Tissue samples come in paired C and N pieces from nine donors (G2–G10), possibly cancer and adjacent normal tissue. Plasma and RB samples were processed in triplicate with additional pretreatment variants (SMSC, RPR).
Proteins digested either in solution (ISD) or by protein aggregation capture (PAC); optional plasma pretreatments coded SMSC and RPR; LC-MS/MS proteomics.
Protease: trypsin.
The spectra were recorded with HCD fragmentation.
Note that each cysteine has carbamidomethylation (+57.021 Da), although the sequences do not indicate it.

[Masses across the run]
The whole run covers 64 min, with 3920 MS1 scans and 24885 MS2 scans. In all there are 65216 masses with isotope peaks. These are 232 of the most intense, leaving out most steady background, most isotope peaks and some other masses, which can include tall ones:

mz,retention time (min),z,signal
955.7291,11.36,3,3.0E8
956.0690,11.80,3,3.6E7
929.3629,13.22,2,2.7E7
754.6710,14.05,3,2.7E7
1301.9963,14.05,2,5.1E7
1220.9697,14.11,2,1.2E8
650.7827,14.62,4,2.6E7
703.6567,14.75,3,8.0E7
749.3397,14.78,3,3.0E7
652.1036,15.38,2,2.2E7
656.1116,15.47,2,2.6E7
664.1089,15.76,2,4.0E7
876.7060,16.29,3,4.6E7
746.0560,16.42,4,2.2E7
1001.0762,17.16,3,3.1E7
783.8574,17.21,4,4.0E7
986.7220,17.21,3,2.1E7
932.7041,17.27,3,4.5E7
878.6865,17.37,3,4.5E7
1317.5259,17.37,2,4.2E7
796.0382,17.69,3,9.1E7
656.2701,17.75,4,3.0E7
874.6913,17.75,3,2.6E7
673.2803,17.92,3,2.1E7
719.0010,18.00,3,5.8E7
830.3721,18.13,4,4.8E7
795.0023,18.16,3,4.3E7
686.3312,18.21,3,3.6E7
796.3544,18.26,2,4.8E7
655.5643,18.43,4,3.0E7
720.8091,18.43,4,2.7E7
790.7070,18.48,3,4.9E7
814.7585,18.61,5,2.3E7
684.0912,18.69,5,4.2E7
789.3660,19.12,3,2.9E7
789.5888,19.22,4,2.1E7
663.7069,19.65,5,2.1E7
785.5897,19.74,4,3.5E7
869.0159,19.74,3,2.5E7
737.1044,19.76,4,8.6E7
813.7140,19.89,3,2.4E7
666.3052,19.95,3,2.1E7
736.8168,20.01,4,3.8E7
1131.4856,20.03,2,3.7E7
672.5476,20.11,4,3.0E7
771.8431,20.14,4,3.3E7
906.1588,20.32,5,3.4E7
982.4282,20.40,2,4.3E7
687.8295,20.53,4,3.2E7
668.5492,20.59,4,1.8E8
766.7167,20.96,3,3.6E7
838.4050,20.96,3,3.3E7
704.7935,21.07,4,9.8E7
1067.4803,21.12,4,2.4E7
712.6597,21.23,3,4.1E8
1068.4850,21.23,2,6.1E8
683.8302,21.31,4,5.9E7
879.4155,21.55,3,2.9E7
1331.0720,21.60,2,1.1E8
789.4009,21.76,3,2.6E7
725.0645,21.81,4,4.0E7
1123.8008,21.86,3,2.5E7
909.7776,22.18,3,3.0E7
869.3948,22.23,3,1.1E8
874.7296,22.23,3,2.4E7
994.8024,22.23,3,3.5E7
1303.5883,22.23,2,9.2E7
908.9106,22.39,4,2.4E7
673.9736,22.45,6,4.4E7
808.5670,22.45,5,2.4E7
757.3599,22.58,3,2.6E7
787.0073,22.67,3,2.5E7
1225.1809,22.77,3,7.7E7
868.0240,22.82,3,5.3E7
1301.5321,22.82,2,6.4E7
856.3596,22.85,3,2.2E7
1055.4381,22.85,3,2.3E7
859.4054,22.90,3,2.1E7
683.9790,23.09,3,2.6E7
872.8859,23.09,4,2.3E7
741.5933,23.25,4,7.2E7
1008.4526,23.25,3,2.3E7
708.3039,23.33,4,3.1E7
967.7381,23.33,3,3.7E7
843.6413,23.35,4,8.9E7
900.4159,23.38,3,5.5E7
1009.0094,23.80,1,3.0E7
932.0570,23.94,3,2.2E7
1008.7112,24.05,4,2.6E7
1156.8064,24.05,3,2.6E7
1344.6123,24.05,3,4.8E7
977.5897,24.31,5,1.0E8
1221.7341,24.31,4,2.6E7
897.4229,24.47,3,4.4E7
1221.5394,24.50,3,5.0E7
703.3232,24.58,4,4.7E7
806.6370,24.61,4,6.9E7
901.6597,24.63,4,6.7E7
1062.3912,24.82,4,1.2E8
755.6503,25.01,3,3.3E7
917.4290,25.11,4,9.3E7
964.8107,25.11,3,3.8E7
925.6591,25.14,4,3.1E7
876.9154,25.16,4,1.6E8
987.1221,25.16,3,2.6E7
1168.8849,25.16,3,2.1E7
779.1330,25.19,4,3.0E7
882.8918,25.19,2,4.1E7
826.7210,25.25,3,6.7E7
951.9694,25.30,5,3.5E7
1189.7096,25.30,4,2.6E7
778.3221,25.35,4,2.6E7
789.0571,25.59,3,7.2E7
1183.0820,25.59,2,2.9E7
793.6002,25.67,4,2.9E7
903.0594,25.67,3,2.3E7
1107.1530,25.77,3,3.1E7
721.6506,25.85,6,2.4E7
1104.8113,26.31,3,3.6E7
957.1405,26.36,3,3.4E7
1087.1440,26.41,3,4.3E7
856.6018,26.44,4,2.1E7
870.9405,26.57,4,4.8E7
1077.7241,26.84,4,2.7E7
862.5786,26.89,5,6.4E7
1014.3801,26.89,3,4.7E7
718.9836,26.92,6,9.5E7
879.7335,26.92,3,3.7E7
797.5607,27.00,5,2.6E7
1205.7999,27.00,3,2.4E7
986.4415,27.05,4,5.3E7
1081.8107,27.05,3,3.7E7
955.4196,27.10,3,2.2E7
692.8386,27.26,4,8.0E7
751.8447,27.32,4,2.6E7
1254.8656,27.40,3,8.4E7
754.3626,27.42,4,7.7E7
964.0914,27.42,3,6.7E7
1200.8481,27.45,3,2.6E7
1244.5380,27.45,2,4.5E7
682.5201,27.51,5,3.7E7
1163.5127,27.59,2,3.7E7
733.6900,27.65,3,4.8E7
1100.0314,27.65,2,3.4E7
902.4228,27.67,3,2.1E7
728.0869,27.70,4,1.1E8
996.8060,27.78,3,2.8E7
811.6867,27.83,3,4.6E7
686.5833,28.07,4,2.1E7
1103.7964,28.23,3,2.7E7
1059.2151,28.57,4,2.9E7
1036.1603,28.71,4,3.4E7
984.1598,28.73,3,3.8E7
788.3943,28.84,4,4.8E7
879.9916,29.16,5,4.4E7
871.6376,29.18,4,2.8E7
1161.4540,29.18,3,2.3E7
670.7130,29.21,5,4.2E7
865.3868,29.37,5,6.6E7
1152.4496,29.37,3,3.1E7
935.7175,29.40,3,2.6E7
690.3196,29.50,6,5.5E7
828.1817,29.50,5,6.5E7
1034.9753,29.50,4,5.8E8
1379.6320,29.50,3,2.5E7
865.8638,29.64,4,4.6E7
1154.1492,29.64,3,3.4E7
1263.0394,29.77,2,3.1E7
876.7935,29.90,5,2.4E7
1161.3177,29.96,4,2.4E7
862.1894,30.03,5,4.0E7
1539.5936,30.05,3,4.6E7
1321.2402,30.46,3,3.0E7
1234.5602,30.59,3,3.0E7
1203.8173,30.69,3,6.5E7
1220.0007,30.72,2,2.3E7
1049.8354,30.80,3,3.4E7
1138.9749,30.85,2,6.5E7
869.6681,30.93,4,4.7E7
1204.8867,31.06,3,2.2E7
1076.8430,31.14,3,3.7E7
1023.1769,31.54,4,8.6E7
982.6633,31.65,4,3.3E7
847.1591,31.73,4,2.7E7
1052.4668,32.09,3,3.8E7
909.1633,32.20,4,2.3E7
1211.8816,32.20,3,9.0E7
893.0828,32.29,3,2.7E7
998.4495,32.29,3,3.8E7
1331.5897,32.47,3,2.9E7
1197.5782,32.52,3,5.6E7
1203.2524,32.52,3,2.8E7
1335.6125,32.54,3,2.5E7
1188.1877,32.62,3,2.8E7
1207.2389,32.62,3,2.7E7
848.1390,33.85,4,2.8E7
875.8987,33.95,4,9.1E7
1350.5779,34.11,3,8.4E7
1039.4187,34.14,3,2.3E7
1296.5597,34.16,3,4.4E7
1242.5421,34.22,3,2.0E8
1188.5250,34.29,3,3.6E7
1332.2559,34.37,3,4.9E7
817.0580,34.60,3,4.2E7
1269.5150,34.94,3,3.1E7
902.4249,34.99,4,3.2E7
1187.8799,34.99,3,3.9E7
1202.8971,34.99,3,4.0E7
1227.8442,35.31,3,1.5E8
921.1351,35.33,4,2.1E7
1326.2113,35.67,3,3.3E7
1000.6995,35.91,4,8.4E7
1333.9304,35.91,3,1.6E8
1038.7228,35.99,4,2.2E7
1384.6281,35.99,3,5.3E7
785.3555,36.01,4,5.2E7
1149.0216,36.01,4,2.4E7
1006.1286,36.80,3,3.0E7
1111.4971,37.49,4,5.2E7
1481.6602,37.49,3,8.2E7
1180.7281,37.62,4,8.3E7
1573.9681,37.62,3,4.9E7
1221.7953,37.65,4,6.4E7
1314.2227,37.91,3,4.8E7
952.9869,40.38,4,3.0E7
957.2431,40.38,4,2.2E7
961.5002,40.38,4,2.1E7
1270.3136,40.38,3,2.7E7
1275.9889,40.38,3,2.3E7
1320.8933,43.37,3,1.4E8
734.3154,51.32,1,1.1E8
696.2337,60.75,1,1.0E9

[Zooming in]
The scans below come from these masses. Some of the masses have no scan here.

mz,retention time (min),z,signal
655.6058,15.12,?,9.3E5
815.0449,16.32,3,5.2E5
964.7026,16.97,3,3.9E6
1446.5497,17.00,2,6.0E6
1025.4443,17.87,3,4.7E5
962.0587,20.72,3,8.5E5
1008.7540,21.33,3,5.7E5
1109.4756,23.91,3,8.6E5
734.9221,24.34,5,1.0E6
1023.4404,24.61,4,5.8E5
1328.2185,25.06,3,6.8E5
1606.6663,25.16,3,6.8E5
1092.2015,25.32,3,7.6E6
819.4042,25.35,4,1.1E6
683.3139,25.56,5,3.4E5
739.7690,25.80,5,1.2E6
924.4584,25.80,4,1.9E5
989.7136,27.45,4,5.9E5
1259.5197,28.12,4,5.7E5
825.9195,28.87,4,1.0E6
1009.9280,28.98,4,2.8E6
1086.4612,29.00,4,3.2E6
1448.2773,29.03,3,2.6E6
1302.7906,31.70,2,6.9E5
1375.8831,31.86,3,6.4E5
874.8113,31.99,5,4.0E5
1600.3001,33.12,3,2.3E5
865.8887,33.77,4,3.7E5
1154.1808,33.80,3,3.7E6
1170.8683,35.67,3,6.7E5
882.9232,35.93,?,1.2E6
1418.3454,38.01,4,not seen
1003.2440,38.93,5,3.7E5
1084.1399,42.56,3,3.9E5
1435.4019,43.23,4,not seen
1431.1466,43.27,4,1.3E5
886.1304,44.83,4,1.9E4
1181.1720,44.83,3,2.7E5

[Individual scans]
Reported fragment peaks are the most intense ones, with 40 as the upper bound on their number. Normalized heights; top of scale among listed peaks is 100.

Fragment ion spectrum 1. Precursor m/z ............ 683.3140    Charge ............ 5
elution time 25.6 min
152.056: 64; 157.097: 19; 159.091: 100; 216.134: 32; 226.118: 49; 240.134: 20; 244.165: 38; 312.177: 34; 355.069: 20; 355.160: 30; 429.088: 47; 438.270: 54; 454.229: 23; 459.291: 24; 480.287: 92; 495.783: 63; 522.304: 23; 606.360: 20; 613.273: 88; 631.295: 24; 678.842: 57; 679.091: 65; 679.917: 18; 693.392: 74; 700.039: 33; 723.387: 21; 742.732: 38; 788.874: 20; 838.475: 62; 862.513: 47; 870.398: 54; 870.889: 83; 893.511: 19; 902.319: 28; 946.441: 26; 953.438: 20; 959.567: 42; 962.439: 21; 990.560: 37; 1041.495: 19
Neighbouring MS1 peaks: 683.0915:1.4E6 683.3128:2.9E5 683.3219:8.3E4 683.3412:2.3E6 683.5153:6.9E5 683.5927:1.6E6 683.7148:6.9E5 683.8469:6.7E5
Possible sequences:
- SSFNVSDVARPEAAGSPPEEGGCTEGTPAKDHR (confidence 0.60)
Annotation: 312.177 y2 | 723.387 y6 | 870.889 y16 2+ | 613.273 y17 3+ | 679.917 prec-NH3 5+
Apparently also in the isolation window: KQKPQEVPQENGMEDPSISFSKPK [z=4] - 244.165 y2 | 459.291 y4 | 606.360 y5 | 693.392 y6 | 838.475 b7 | 893.511 y8 | 990.560 y9

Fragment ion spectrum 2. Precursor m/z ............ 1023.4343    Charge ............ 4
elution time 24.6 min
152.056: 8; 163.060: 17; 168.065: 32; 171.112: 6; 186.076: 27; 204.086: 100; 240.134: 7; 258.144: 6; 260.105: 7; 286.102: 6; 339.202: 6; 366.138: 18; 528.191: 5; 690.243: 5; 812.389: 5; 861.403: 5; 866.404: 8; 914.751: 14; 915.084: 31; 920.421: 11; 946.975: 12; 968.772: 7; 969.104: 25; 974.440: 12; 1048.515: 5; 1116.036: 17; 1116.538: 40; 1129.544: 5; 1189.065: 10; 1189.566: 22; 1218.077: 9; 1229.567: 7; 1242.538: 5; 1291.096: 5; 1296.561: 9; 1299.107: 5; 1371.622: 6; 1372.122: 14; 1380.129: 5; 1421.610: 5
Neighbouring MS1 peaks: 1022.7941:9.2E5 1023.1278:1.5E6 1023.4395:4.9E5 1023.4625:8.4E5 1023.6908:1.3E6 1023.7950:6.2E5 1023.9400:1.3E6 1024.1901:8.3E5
Possible sequences: none found

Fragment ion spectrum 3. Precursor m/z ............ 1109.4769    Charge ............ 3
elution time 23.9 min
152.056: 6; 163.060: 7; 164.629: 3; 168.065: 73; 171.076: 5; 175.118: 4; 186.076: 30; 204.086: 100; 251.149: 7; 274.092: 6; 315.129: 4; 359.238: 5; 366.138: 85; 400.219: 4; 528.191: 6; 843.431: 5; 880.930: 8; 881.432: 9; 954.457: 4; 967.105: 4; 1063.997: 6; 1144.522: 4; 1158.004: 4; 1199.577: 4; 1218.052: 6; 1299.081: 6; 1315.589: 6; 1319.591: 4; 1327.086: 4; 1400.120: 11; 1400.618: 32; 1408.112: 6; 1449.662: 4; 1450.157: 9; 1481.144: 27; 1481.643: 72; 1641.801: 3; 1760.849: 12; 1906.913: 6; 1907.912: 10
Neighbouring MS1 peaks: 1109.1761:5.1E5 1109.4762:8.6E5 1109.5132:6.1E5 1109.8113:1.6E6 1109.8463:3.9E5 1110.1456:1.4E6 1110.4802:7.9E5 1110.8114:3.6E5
Possible sequences:
- LHVGNYNGTAGDALR with an N-glycan of about 1769 Da, composition not settled (confidence 0.90)
Annotation: 175.118 y1 | 359.238 y3 | 251.149 b2 | 168.065 oxonium HexNAc-2H2O | 186.076 oxonium HexNAc-H2O | 204.086 oxonium HexNAc | 366.138 oxonium HexHexNAc | 528.191 oxonium Hex2HexNAc | 880.930 Y1 2+ | 1144.522 Y4 2+ | 1760.849 Y1 | 1906.913 Y1+Fuc | 315.129 AGDA internal | 881.432 Y1 2+ iso1 | 1907.912 Y1+Fuc iso1

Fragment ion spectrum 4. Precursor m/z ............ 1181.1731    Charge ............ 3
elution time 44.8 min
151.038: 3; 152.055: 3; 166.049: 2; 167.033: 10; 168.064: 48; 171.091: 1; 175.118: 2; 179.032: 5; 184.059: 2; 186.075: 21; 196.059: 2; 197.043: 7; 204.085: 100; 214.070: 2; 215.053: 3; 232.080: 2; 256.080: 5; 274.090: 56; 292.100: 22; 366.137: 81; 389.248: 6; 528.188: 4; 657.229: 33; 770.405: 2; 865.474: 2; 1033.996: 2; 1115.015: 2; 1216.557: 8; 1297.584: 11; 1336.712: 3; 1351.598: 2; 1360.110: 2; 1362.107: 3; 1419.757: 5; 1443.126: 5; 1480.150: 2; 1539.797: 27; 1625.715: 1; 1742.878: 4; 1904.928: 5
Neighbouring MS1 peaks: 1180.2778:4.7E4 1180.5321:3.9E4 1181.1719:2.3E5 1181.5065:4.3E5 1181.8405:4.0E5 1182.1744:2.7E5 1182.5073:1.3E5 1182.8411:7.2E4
Possible sequences:
- LMN[+2204.7724]LTFLDLTR (confidence 0.90)
Annotation: 175.118 y1 | 389.248 y3 | 865.474 y7 | 168.064 oxonium HexNAc-2H2O | 186.075 oxonium HexNAc-H2O | 204.085 oxonium HexNAc | 274.090 oxonium NeuAc-H2O | 292.100 oxonium NeuAc | 366.137 oxonium HexHexNAc | 528.188 oxonium Hex2HexNAc | 657.229 oxonium HexHexNAcNeuAc | 770.405 Y1 2+ | 1033.996 Y4 2+ | 1115.015 Y5 2+ | 1336.712 Y0 | 1539.797 Y1 | 1742.878 Y2 | 1904.928 Y3

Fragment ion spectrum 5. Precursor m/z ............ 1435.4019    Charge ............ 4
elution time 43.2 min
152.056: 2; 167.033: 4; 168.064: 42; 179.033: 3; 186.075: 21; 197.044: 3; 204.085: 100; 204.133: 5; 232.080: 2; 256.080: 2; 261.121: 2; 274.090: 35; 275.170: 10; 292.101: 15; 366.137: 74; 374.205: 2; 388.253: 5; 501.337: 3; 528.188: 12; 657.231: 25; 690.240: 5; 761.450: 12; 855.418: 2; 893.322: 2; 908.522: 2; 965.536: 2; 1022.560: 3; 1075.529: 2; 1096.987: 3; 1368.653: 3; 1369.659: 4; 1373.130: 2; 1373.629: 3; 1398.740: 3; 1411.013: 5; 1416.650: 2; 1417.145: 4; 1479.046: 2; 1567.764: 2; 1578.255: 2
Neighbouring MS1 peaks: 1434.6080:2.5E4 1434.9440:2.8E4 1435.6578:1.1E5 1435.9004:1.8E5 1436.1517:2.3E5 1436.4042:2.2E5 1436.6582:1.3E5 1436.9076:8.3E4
Possible sequences: unassigned

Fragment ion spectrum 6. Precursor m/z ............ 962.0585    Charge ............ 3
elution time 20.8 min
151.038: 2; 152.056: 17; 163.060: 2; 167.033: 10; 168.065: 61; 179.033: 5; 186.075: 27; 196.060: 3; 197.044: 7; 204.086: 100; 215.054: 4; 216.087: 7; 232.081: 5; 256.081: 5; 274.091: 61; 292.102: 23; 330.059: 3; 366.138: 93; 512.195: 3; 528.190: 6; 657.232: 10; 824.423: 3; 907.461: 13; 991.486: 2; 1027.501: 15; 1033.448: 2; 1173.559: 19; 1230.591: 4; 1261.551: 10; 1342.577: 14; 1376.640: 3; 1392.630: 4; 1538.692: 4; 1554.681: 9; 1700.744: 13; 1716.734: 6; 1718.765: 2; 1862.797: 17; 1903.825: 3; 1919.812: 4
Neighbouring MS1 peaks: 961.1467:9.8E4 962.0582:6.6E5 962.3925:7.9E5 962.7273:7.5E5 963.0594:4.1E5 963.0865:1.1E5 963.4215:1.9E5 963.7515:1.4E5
Possible sequences: unidentified

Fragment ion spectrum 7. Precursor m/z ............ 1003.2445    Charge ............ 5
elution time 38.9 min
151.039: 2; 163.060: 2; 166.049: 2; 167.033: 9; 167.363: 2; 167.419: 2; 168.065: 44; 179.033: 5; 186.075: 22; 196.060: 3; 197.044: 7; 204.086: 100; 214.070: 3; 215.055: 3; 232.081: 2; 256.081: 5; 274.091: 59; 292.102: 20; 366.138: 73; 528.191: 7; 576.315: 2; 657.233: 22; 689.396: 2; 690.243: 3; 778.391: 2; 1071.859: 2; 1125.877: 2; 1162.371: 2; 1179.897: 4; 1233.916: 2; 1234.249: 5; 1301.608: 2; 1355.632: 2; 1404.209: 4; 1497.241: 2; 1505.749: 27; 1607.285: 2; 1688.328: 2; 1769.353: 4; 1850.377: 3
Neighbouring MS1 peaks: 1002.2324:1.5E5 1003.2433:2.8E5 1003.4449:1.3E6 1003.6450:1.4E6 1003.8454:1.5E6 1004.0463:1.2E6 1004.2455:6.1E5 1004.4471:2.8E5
Possible sequences: no reliable match

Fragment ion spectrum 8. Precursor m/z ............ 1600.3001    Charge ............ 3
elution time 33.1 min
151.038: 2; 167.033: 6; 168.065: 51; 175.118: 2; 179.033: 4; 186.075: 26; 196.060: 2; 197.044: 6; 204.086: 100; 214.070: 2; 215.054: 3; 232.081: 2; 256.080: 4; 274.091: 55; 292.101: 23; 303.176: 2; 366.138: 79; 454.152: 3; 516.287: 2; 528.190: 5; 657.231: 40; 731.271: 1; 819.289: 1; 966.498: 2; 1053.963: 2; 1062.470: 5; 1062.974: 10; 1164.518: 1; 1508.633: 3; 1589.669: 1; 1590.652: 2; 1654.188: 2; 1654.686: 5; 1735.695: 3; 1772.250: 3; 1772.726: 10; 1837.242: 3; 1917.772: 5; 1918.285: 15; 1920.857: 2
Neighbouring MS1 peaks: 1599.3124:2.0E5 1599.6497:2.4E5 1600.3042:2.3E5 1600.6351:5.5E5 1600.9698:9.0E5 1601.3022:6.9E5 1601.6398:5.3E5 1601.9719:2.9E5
Possible sequences:
- QNQCFYNSSYLNVQR carrying about 2878 Da of N-glycan of unsettled composition (confidence 0.90)
Annotation: 175.118 y1 | 303.176 y2 | 516.287 y4 | 966.498 y8 | 168.065 oxonium HexNAc-2H2O | 186.075 oxonium HexNAc-H2O | 204.086 oxonium HexNAc | 274.091 oxonium NeuAc-H2O | 292.101 oxonium NeuAc | 366.138 oxonium HexHexNAc | 528.190 oxonium Hex2HexNAc | 657.231 oxonium HexHexNAcNeuAc | 1062.470 Y1 2+ | 1920.857 Y0 | 1062.974 Y1 2+ iso1

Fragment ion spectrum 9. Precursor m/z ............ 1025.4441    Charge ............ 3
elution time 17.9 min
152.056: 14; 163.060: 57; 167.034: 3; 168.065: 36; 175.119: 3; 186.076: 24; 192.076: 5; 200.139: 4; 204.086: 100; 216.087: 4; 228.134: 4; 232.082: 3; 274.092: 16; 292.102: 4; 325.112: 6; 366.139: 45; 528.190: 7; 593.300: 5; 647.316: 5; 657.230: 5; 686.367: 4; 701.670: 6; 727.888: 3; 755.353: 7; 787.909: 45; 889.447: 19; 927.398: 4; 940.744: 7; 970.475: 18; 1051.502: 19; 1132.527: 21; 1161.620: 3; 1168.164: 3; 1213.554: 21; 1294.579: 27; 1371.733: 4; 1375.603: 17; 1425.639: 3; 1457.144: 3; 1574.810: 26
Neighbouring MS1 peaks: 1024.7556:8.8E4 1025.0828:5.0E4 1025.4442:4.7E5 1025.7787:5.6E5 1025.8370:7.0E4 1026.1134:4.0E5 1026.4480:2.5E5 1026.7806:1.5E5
Possible sequences: none found

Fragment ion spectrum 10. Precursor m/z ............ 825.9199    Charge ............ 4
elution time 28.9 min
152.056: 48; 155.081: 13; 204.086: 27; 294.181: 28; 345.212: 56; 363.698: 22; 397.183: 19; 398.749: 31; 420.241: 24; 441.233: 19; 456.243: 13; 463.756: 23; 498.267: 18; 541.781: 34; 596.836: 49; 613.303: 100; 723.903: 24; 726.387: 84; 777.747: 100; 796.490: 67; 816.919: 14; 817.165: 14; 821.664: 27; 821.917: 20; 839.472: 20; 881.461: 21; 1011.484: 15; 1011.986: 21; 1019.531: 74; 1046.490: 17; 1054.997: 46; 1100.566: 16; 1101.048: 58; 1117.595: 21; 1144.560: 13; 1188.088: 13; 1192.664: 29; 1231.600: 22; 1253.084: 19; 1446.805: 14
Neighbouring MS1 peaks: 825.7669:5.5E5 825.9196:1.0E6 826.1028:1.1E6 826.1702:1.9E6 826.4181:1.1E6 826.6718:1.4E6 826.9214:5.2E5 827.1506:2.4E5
Possible sequences:
- RGAAAADLLSSSPESQHGGTQSPGGGQPLLQPTK (confidence 0.90)
Annotation: 345.212 y3 | 796.490 y7 | 398.749 y7 2+ | 1192.664 y12 | 596.836 y12 2+ | 1101.048 y22 2+ | 1144.560 y23 2+ | 1188.088 y24 2+ | 1231.600 y25 2+ | 613.303 b7 | 726.387 b8 | 363.698 b8 2+ | 839.472 b9 | 420.241 b9 2+ | 463.756 b10 2+ | 1100.566 b12 | 1011.484 b21 2+ | 1054.997 b22 2+ | 1253.084 b27 2+ | 456.243 y4-NH3 | 498.267 b11-H2O 2+ | 541.781 b12-H2O 2+ | 1046.490 b22-NH3 2+ | 821.664 prec-NH3 4+ | 155.081 PG internal | 397.183 PGGGQ internal | 821.917 prec-NH3 4+ iso1 | 1011.986 b21 2+ iso1

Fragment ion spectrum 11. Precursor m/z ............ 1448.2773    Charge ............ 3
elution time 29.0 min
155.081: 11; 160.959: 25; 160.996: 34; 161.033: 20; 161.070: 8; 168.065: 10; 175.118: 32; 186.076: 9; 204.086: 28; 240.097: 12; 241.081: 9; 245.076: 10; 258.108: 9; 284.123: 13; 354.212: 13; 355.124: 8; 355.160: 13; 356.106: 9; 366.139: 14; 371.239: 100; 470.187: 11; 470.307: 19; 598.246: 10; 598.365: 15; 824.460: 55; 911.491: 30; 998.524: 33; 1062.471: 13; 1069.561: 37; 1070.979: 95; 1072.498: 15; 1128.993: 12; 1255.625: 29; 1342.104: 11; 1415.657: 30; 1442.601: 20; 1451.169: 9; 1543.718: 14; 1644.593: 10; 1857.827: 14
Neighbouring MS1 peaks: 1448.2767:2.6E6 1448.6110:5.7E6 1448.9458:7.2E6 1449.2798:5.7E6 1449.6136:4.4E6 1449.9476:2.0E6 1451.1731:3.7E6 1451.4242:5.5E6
Possible sequences:
- QEDEQDTDYDHVADGGLQADPGEGEQQCGEASSPEQVPVR (confidence 0.90)
Annotation: 175.118 y1 | 371.239 y3 | 470.307 y4 | 598.365 y5 | 824.460 y7 | 911.491 y8 | 998.524 y9 | 1069.561 y10 | 1255.625 y12 | 1415.657 y13 | 1543.718 y14 | 1857.827 y17 | 1070.979 y20 2+ | 258.108 b2 | 354.212 y3-NH3 | 1062.471 y20-NH3 2+ | 240.097 b2-H2O | 241.081 b2-NH3 | 355.124 b3-H2O | 356.106 b3-NH3 | 1644.593 b14-NH3 | 1442.601 prec-NH3 3+ | 155.081 PG internal | 245.076 ED internal | 284.123 ADP internal | 355.160 PEQ internal | 470.187 PGEGE internal | 598.246 PGEGEQ internal

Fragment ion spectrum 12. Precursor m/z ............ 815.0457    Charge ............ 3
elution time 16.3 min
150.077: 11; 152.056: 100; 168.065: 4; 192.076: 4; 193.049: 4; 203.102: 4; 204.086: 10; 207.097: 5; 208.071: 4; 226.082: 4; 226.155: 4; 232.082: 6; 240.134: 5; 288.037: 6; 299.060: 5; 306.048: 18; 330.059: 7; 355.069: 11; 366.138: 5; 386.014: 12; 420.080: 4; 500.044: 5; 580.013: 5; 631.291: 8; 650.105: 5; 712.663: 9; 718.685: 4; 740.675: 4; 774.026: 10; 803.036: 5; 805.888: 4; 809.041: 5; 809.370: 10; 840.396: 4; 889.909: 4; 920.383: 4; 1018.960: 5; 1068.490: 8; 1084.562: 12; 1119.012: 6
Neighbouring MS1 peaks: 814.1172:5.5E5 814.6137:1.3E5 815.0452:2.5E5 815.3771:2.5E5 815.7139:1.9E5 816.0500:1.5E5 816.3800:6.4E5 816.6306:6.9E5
Possible sequences:
- EKPKEVAENQQNQSSDPEEEK (confidence 0.60)
Annotation: 203.102 y3 2+ | 631.291 y5 | 920.383 y8 | 805.888 b14 2+ | 240.134 b2-H2O | 840.396 b15-H2O 2+ | 809.041 prec-H2O 3+ | 809.370 prec-NH3 3+

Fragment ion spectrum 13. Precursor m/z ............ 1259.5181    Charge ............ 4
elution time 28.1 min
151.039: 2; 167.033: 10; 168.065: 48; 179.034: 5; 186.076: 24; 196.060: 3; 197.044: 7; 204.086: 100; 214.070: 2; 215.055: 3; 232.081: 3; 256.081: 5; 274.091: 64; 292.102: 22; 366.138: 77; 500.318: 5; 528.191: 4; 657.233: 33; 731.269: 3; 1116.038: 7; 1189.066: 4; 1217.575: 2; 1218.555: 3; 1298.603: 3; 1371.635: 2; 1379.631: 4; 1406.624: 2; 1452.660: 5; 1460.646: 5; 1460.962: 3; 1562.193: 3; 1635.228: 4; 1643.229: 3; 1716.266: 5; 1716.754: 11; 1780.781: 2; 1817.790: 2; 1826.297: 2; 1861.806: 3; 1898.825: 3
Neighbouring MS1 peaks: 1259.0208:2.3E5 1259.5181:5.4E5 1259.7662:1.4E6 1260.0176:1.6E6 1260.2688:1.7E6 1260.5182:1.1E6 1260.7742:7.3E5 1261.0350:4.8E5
Possible sequences: not identified

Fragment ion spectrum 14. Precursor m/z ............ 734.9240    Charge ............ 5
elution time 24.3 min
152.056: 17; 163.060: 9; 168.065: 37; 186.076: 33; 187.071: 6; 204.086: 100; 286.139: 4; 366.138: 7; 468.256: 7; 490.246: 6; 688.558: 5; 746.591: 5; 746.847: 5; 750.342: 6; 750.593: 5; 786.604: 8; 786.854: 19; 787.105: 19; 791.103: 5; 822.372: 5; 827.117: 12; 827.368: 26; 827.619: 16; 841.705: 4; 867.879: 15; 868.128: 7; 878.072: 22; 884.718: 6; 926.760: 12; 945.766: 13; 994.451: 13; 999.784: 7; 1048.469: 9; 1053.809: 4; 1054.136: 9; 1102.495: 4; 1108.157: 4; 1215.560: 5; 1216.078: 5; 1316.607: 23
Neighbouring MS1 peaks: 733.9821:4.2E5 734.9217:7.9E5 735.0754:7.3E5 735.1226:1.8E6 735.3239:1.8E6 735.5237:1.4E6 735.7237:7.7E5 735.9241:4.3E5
Possible sequences: none found

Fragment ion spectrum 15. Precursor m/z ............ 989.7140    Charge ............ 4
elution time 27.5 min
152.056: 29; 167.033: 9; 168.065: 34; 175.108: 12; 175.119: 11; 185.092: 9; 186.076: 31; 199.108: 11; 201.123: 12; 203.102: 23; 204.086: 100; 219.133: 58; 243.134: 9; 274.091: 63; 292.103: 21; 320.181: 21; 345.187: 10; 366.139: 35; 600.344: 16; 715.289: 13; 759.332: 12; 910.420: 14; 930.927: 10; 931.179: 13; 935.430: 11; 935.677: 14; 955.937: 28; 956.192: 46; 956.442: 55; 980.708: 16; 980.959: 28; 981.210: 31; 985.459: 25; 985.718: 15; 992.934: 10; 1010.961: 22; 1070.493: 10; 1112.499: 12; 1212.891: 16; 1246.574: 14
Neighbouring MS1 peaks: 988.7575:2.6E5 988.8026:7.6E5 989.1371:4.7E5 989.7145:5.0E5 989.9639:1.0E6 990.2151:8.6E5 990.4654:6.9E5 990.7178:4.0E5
Possible sequences:
- LEQCEVPEREEQEQQAEVSKPTPTPEGTSQDVTTV (confidence 0.60)
Annotation: 219.133 y2 | 320.181 y3 | 243.134 b2 | 759.332 b6 | 1212.891 b32 3+ | 1246.574 b33 3+ | 201.123 y2-H2O | 985.459 prec-NH3 4+ | 985.718 prec-NH3 4+ iso1

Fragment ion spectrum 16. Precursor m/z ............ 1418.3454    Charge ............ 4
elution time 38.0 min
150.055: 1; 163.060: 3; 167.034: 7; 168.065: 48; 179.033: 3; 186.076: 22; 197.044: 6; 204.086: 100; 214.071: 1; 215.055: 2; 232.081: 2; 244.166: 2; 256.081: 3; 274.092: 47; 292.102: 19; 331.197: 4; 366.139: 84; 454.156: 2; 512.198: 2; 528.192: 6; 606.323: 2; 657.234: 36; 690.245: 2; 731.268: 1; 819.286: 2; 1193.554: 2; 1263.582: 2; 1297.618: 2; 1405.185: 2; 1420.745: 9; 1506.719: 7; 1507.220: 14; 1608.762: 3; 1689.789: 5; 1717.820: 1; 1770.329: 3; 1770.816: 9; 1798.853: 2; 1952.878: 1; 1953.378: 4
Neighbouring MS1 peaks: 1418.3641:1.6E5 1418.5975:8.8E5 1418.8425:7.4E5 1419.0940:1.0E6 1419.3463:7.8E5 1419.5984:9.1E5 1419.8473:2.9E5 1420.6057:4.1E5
Possible sequences: none found

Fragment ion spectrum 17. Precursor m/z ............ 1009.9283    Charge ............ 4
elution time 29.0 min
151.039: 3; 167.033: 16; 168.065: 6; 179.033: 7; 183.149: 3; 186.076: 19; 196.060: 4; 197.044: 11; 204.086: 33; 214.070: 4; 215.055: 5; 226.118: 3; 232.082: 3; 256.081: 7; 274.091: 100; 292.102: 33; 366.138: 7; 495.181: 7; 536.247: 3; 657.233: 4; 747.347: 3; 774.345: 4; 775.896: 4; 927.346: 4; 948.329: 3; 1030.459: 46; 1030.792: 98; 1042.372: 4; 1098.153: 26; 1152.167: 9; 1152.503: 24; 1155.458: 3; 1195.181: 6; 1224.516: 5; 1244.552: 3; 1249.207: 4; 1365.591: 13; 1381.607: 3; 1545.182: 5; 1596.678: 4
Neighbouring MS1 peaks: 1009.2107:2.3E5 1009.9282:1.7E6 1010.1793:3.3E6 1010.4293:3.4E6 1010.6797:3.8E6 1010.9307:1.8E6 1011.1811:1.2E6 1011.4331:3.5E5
Possible sequences: not identified

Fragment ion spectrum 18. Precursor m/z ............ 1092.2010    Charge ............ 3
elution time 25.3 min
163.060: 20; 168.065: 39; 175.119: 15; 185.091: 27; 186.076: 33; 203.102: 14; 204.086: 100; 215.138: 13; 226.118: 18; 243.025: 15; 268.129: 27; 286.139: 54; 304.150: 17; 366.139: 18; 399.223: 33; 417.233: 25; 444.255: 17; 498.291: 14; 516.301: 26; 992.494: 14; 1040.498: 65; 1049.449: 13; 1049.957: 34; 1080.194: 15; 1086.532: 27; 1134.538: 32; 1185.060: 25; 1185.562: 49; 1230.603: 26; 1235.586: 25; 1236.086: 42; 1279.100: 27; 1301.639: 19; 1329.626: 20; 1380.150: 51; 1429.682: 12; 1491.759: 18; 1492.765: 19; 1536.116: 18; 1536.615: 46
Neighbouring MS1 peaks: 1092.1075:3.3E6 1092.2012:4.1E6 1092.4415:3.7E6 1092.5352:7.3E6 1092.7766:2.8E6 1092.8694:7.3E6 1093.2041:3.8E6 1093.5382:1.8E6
Possible sequences:
- TTTLVTTSTTSTPQTSTTYAHTTSTTSAPTAR (confidence 0.99)
Annotation: 175.119 y1 | 444.255 y4 | 992.494 y10 | 1230.603 y12 | 1301.639 y13 | 1040.498 y20 2+ | 1134.538 y22 2+ | 1185.060 y23 2+ | 1235.586 y24 2+ | 1279.100 y25 2+ | 1329.626 y26 2+ | 1380.150 y27 2+ | 1429.682 y28 2+ | 203.102 b2 | 304.150 b3 | 417.233 b4 | 516.301 b5 | 1236.086 b24 2+ | 185.091 b2-H2O | 286.139 b3-H2O | 399.223 b4-H2O | 498.291 b5-H2O | 1086.532 prec-NH3 3+ | 215.138 TL internal | 226.118 PQ internal | 1185.562 y23 2+ iso1

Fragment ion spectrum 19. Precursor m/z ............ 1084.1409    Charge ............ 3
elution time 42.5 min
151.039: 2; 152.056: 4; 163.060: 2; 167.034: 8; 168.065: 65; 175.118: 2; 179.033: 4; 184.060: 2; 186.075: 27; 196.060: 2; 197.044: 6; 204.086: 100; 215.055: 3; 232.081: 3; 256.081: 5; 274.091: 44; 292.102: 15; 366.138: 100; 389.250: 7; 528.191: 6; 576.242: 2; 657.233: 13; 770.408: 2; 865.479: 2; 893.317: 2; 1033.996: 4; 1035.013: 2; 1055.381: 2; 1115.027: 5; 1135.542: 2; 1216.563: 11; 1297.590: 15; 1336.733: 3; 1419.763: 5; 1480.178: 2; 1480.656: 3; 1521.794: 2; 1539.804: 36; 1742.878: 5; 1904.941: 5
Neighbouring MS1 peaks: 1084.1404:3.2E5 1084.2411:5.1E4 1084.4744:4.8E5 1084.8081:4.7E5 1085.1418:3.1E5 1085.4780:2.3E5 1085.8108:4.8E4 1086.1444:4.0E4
Possible sequences:
- LMN[+1913.6770]LTFLDLTR (confidence 0.90)
Annotation: 175.118 y1 | 389.250 y3 | 865.479 y7 | 168.065 oxonium HexNAc-2H2O | 186.075 oxonium HexNAc-H2O | 204.086 oxonium HexNAc | 274.091 oxonium NeuAc-H2O | 292.102 oxonium NeuAc | 366.138 oxonium HexHexNAc | 528.191 oxonium Hex2HexNAc | 657.233 oxonium HexHexNAcNeuAc | 770.408 Y1 2+ | 1033.996 Y4 2+ | 1115.027 Y5 2+ | 1336.733 Y0 | 1539.804 Y1 | 1742.878 Y2 | 1904.941 Y3

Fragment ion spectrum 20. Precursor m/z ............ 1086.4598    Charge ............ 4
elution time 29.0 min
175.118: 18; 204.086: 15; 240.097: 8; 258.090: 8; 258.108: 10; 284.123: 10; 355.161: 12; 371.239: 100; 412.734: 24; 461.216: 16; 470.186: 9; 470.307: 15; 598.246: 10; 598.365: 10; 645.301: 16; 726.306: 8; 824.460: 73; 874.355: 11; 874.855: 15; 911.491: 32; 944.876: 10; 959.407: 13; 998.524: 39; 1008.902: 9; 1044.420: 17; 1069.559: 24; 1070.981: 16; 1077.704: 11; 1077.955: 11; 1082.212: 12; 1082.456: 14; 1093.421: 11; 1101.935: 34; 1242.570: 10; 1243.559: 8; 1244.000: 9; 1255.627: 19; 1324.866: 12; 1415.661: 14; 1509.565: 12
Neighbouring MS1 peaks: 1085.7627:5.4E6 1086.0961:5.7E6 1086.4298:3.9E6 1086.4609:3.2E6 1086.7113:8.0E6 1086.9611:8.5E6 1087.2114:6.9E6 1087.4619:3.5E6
Same neutral mass as scan 11, in a different charge state and at about the same time. Recurring here: scan 11's y5, y7, y8, y9, y10, y12, y13 and y20 2+.
Possible sequences:
- QEDEQDTDYDHVADGGLQADPGEGEQQCGEASSPEQVPVR (confidence 0.90)
Annotation: 175.118 y1 | 371.239 y3 | 470.307 y4 | 598.365 y5 | 824.460 y7 | 412.734 y7 2+ | 911.491 y8 | 998.524 y9 | 1069.559 y10 | 1255.627 y12 | 1415.661 y13 | 1070.981 y20 2+ | 258.108 b2 | 944.876 b17 2+ | 1008.902 b18 2+ | 1044.420 b19 2+ | 1101.935 b20 2+ | 240.097 b2-H2O | 1093.421 b20-NH3 2+ | 284.123 ADP internal | 355.161 PEQ internal | 470.186 PGEGE internal | 598.246 PGEGEQ internal

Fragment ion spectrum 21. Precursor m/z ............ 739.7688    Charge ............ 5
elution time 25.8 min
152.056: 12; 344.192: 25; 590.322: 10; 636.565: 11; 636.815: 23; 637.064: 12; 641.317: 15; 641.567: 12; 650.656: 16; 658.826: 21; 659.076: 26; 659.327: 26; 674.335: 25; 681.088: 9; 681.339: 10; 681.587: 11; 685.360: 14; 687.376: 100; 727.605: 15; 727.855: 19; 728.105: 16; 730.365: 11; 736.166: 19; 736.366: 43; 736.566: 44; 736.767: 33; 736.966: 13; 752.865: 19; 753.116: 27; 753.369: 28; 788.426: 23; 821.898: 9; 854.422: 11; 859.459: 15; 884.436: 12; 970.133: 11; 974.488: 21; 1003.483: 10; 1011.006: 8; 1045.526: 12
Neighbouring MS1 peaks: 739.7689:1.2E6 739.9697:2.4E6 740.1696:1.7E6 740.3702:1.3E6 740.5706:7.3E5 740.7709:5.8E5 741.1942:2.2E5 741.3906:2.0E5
Possible sequences:
- RNVLSDSRPAM[+15.9949]APGSSHLGAPASTTTAADATPSGSLAR (confidence 0.90)
Annotation: 590.322 y6 | 687.376 y7 | 344.192 y7 2+ | 788.426 y8 | 859.459 y9 | 974.488 y10 | 1045.526 y11 | 685.360 b6 | 821.898 b16 2+ | 650.656 b19 3+ | 1011.006 b20 2+ | 674.335 b20 3+ | 730.365 b22 3+ | 1003.483 b31 3+ | 736.166 prec-H2O 5+ | 736.366 prec-NH3 5+ | 736.566 prec-NH3 5+ iso1 | 736.767 prec-NH3 5+ iso2 | 736.966 prec-NH3 5+ iso3

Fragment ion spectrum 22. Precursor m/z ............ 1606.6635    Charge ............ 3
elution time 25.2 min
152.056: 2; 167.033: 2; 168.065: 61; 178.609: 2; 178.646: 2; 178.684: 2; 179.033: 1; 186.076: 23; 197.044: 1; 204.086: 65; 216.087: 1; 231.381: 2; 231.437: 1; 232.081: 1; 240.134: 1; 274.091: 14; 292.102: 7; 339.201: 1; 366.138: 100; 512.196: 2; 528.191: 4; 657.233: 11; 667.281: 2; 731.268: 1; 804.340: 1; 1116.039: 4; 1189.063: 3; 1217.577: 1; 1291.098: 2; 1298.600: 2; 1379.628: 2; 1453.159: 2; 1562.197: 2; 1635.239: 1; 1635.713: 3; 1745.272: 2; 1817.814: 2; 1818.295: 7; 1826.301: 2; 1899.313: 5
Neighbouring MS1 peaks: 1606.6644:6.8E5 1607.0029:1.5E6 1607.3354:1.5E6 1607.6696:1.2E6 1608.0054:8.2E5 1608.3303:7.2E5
Possible sequences: unknown

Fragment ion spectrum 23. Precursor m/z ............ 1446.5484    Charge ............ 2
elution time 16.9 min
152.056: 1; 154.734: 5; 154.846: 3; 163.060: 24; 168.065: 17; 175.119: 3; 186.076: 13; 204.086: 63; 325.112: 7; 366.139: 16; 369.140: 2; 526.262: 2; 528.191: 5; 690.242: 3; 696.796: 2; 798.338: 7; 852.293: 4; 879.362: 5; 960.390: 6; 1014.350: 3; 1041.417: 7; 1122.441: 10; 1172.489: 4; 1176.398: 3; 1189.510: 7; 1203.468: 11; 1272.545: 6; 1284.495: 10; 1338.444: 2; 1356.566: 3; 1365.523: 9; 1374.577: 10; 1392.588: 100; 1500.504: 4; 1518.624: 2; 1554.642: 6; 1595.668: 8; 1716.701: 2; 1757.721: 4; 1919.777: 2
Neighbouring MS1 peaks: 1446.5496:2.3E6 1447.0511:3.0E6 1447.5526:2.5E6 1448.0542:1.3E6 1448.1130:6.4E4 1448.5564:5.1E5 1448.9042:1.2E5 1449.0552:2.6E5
Possible sequences:
- EEQYN[+1702.5813]STYR (confidence 0.90)
Annotation: 175.119 y1 | 526.262 y4 | 369.140 b3-H2O | 168.065 oxonium HexNAc-2H2O | 186.076 oxonium HexNAc-H2O | 204.086 oxonium HexNAc | 366.139 oxonium HexHexNAc | 528.191 oxonium Hex2HexNAc | 696.796 Y1 2+ | 798.338 Y2 2+ | 879.362 Y3 2+ | 960.390 Y4 2+ | 1041.417 Y5 2+ | 1189.510 Y0 | 1392.588 Y1 | 1595.668 Y2 | 1757.721 Y3 | 1919.777 Y4

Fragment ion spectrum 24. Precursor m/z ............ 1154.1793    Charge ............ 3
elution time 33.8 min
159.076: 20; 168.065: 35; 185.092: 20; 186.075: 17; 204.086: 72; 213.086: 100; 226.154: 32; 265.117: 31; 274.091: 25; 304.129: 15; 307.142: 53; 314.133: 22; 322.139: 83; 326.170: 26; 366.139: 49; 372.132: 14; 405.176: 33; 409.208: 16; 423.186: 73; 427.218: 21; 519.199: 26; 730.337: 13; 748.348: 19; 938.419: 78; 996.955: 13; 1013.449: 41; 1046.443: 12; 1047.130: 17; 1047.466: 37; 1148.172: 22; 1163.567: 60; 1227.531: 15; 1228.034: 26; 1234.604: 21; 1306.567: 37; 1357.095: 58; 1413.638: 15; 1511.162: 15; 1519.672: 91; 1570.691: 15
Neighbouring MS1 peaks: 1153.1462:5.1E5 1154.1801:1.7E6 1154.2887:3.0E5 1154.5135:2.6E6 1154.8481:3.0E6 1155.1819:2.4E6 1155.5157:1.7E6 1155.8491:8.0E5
Possible sequences:
- TGYTPDITGTSCVDLNECNQAPKPCNFICK (confidence 0.90)
Annotation: 307.142 y2 | 938.419 y7 | 1163.567 y9 | 1234.604 y10 | 996.955 y16 2+ | 1227.531 y20 2+ | 1306.567 y22 2+ | 1357.095 y23 2+ | 1413.638 y24 2+ | 1519.672 y26 2+ | 1047.130 y27 3+ | 159.076 b2 | 322.139 b3 | 423.186 b4 | 748.348 b7 | 1511.162 y26-NH3 2+ | 304.129 b3-H2O | 405.176 b4-H2O | 730.337 b7-H2O | 1148.172 prec-H2O 3+ | 185.092 PD-CO internal | 213.086 PD internal | 226.154 PK internal | 265.117 YT internal | 314.133 TPD internal | 326.170 PDI internal | 372.132 PCN internal | 427.218 TPDI internal | 519.199 PCNF internal | 1047.466 y27 3+ iso1 | 1228.034 y20 2+ iso1

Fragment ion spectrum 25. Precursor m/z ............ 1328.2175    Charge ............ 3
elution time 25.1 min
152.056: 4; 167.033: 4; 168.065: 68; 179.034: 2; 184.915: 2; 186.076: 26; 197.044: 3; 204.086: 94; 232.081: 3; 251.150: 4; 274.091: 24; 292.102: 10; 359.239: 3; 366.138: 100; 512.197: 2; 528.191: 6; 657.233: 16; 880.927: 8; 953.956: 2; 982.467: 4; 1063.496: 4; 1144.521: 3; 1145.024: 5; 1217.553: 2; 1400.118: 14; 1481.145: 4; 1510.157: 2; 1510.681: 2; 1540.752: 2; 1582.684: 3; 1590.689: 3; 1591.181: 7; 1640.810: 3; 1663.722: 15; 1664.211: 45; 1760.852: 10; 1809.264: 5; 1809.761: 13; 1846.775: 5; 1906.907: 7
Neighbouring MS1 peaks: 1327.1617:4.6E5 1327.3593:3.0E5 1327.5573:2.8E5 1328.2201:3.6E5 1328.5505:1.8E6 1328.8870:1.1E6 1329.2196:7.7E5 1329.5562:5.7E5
Possible sequences: no reliable match

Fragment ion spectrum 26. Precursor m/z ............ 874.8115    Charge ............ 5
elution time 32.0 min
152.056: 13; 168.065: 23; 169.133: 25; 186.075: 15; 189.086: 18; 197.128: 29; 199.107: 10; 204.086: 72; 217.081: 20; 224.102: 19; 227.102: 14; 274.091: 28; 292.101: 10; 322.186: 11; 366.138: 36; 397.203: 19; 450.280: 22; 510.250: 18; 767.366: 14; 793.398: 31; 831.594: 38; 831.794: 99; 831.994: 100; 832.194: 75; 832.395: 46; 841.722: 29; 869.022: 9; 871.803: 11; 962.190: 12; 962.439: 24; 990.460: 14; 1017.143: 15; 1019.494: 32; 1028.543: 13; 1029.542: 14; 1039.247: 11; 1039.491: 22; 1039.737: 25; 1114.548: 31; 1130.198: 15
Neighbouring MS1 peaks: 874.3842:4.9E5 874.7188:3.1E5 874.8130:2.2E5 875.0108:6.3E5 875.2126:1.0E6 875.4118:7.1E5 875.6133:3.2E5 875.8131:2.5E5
Possible sequences:
- SEPVINNDNPLESNDEKEGQEATCSRPQIVPEPMDFRK (confidence 0.60)
Annotation: 450.280 y3 | 793.398 y6 | 397.203 y6 2+ | 1019.494 y8 | 510.250 y8 2+ | 831.594 y36 5+ | 217.081 b2 | 189.086 a2 | 831.794 y36 5+ iso1 | 831.994 y36 5+ iso2 | 832.194 y36 5+ iso3

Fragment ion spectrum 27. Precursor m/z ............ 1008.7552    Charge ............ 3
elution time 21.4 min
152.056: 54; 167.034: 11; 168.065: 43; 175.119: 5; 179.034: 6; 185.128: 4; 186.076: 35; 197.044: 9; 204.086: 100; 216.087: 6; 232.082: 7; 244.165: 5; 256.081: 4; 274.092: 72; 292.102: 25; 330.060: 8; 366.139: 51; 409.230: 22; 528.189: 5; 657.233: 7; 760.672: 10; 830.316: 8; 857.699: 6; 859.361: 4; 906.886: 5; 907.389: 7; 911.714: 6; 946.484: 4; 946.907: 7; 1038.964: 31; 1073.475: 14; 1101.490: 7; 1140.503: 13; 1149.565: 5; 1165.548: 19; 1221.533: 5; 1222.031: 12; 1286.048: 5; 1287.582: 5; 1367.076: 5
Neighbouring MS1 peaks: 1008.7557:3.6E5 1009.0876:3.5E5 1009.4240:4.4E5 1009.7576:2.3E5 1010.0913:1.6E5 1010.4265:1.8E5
Possible sequences: unassigned

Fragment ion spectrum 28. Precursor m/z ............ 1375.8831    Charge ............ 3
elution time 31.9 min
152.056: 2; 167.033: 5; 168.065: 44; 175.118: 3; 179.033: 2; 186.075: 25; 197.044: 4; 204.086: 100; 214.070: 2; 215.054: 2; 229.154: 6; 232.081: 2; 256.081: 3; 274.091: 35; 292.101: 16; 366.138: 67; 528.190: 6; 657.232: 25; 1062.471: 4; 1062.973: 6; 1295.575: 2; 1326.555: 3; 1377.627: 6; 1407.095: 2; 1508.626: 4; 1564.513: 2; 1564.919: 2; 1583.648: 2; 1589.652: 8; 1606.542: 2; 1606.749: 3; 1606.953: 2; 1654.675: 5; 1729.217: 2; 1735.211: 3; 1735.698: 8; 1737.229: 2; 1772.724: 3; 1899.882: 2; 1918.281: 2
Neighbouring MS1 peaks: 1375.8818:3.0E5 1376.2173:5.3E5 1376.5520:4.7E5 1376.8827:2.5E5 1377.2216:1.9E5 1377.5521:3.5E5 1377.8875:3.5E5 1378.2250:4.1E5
Possible sequences: not identified

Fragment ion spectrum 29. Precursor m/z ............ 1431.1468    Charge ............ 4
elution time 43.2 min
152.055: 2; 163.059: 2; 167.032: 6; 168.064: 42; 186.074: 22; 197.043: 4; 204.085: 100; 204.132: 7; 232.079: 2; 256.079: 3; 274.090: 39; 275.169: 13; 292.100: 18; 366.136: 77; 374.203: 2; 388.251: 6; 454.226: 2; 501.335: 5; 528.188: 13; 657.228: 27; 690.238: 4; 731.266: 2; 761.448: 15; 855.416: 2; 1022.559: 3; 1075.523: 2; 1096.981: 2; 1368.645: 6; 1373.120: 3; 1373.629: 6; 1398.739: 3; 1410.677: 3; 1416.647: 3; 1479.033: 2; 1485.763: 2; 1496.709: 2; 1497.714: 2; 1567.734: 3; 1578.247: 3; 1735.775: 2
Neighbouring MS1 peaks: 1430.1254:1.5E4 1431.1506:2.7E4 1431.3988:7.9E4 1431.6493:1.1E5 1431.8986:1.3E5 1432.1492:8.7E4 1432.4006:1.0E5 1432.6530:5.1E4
Possible sequences: unknown

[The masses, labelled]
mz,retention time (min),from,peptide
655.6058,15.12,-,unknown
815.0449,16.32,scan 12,EKPKEVAENQQNQSSDPEEEK (uncertain)
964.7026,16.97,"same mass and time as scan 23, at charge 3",EEQYN[+1702.5813]STYR
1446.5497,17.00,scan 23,EEQYN[+1702.5813]STYR
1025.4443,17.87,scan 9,unknown
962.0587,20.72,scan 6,unknown
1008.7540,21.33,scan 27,unknown
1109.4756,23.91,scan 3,LHVGNYNGTAGDALR carrying about 1769 Da of N-glycan of unsettled composition
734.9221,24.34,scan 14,unknown
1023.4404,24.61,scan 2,unknown
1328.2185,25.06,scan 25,unknown
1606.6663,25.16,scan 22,unknown
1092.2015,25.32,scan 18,TTTLVTTSTTSTPQTSTTYAHTTSTTSAPTAR
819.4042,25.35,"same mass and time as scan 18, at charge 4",TTTLVTTSTTSTPQTSTTYAHTTSTTSAPTAR
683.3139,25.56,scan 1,SSFNVSDVARPEAAGSPPEEGGCTEGTPAKDHR (uncertain)
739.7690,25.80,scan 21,RNVLSDSRPAM[+15.9949]APGSSHLGAPASTTTAADATPSGSLAR
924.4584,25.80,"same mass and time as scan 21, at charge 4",RNVLSDSRPAM[+15.9949]APGSSHLGAPASTTTAADATPSGSLAR
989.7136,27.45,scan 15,LEQCEVPEREEQEQQAEVSKPTPTPEGTSQDVTTV (uncertain)
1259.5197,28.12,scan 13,unknown
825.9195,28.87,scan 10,RGAAAADLLSSSPESQHGGTQSPGGGQPLLQPTK
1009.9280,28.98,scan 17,unknown
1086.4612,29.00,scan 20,QEDEQDTDYDHVADGGLQADPGEGEQQCGEASSPEQVPVR
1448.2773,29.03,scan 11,QEDEQDTDYDHVADGGLQADPGEGEQQCGEASSPEQVPVR
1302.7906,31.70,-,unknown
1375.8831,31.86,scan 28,unknown
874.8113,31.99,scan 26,SEPVINNDNPLESNDEKEGQEATCSRPQIVPEPMDFRK (uncertain)
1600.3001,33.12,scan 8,QNQCFYNSSYLNVQR plus an N-glycan near 2878 Da; its composition is open
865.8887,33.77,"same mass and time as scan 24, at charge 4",TGYTPDITGTSCVDLNECNQAPKPCNFICK
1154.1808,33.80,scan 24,TGYTPDITGTSCVDLNECNQAPKPCNFICK
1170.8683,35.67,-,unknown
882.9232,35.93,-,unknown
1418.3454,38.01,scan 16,unknown
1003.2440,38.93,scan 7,unknown
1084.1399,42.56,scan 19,LMN[+1913.6770]LTFLDLTR
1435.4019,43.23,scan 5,unknown
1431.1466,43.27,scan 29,unknown
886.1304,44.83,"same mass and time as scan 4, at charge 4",LMN[+2204.7724]LTFLDLTR
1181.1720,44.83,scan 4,LMN[+2204.7724]LTFLDLTR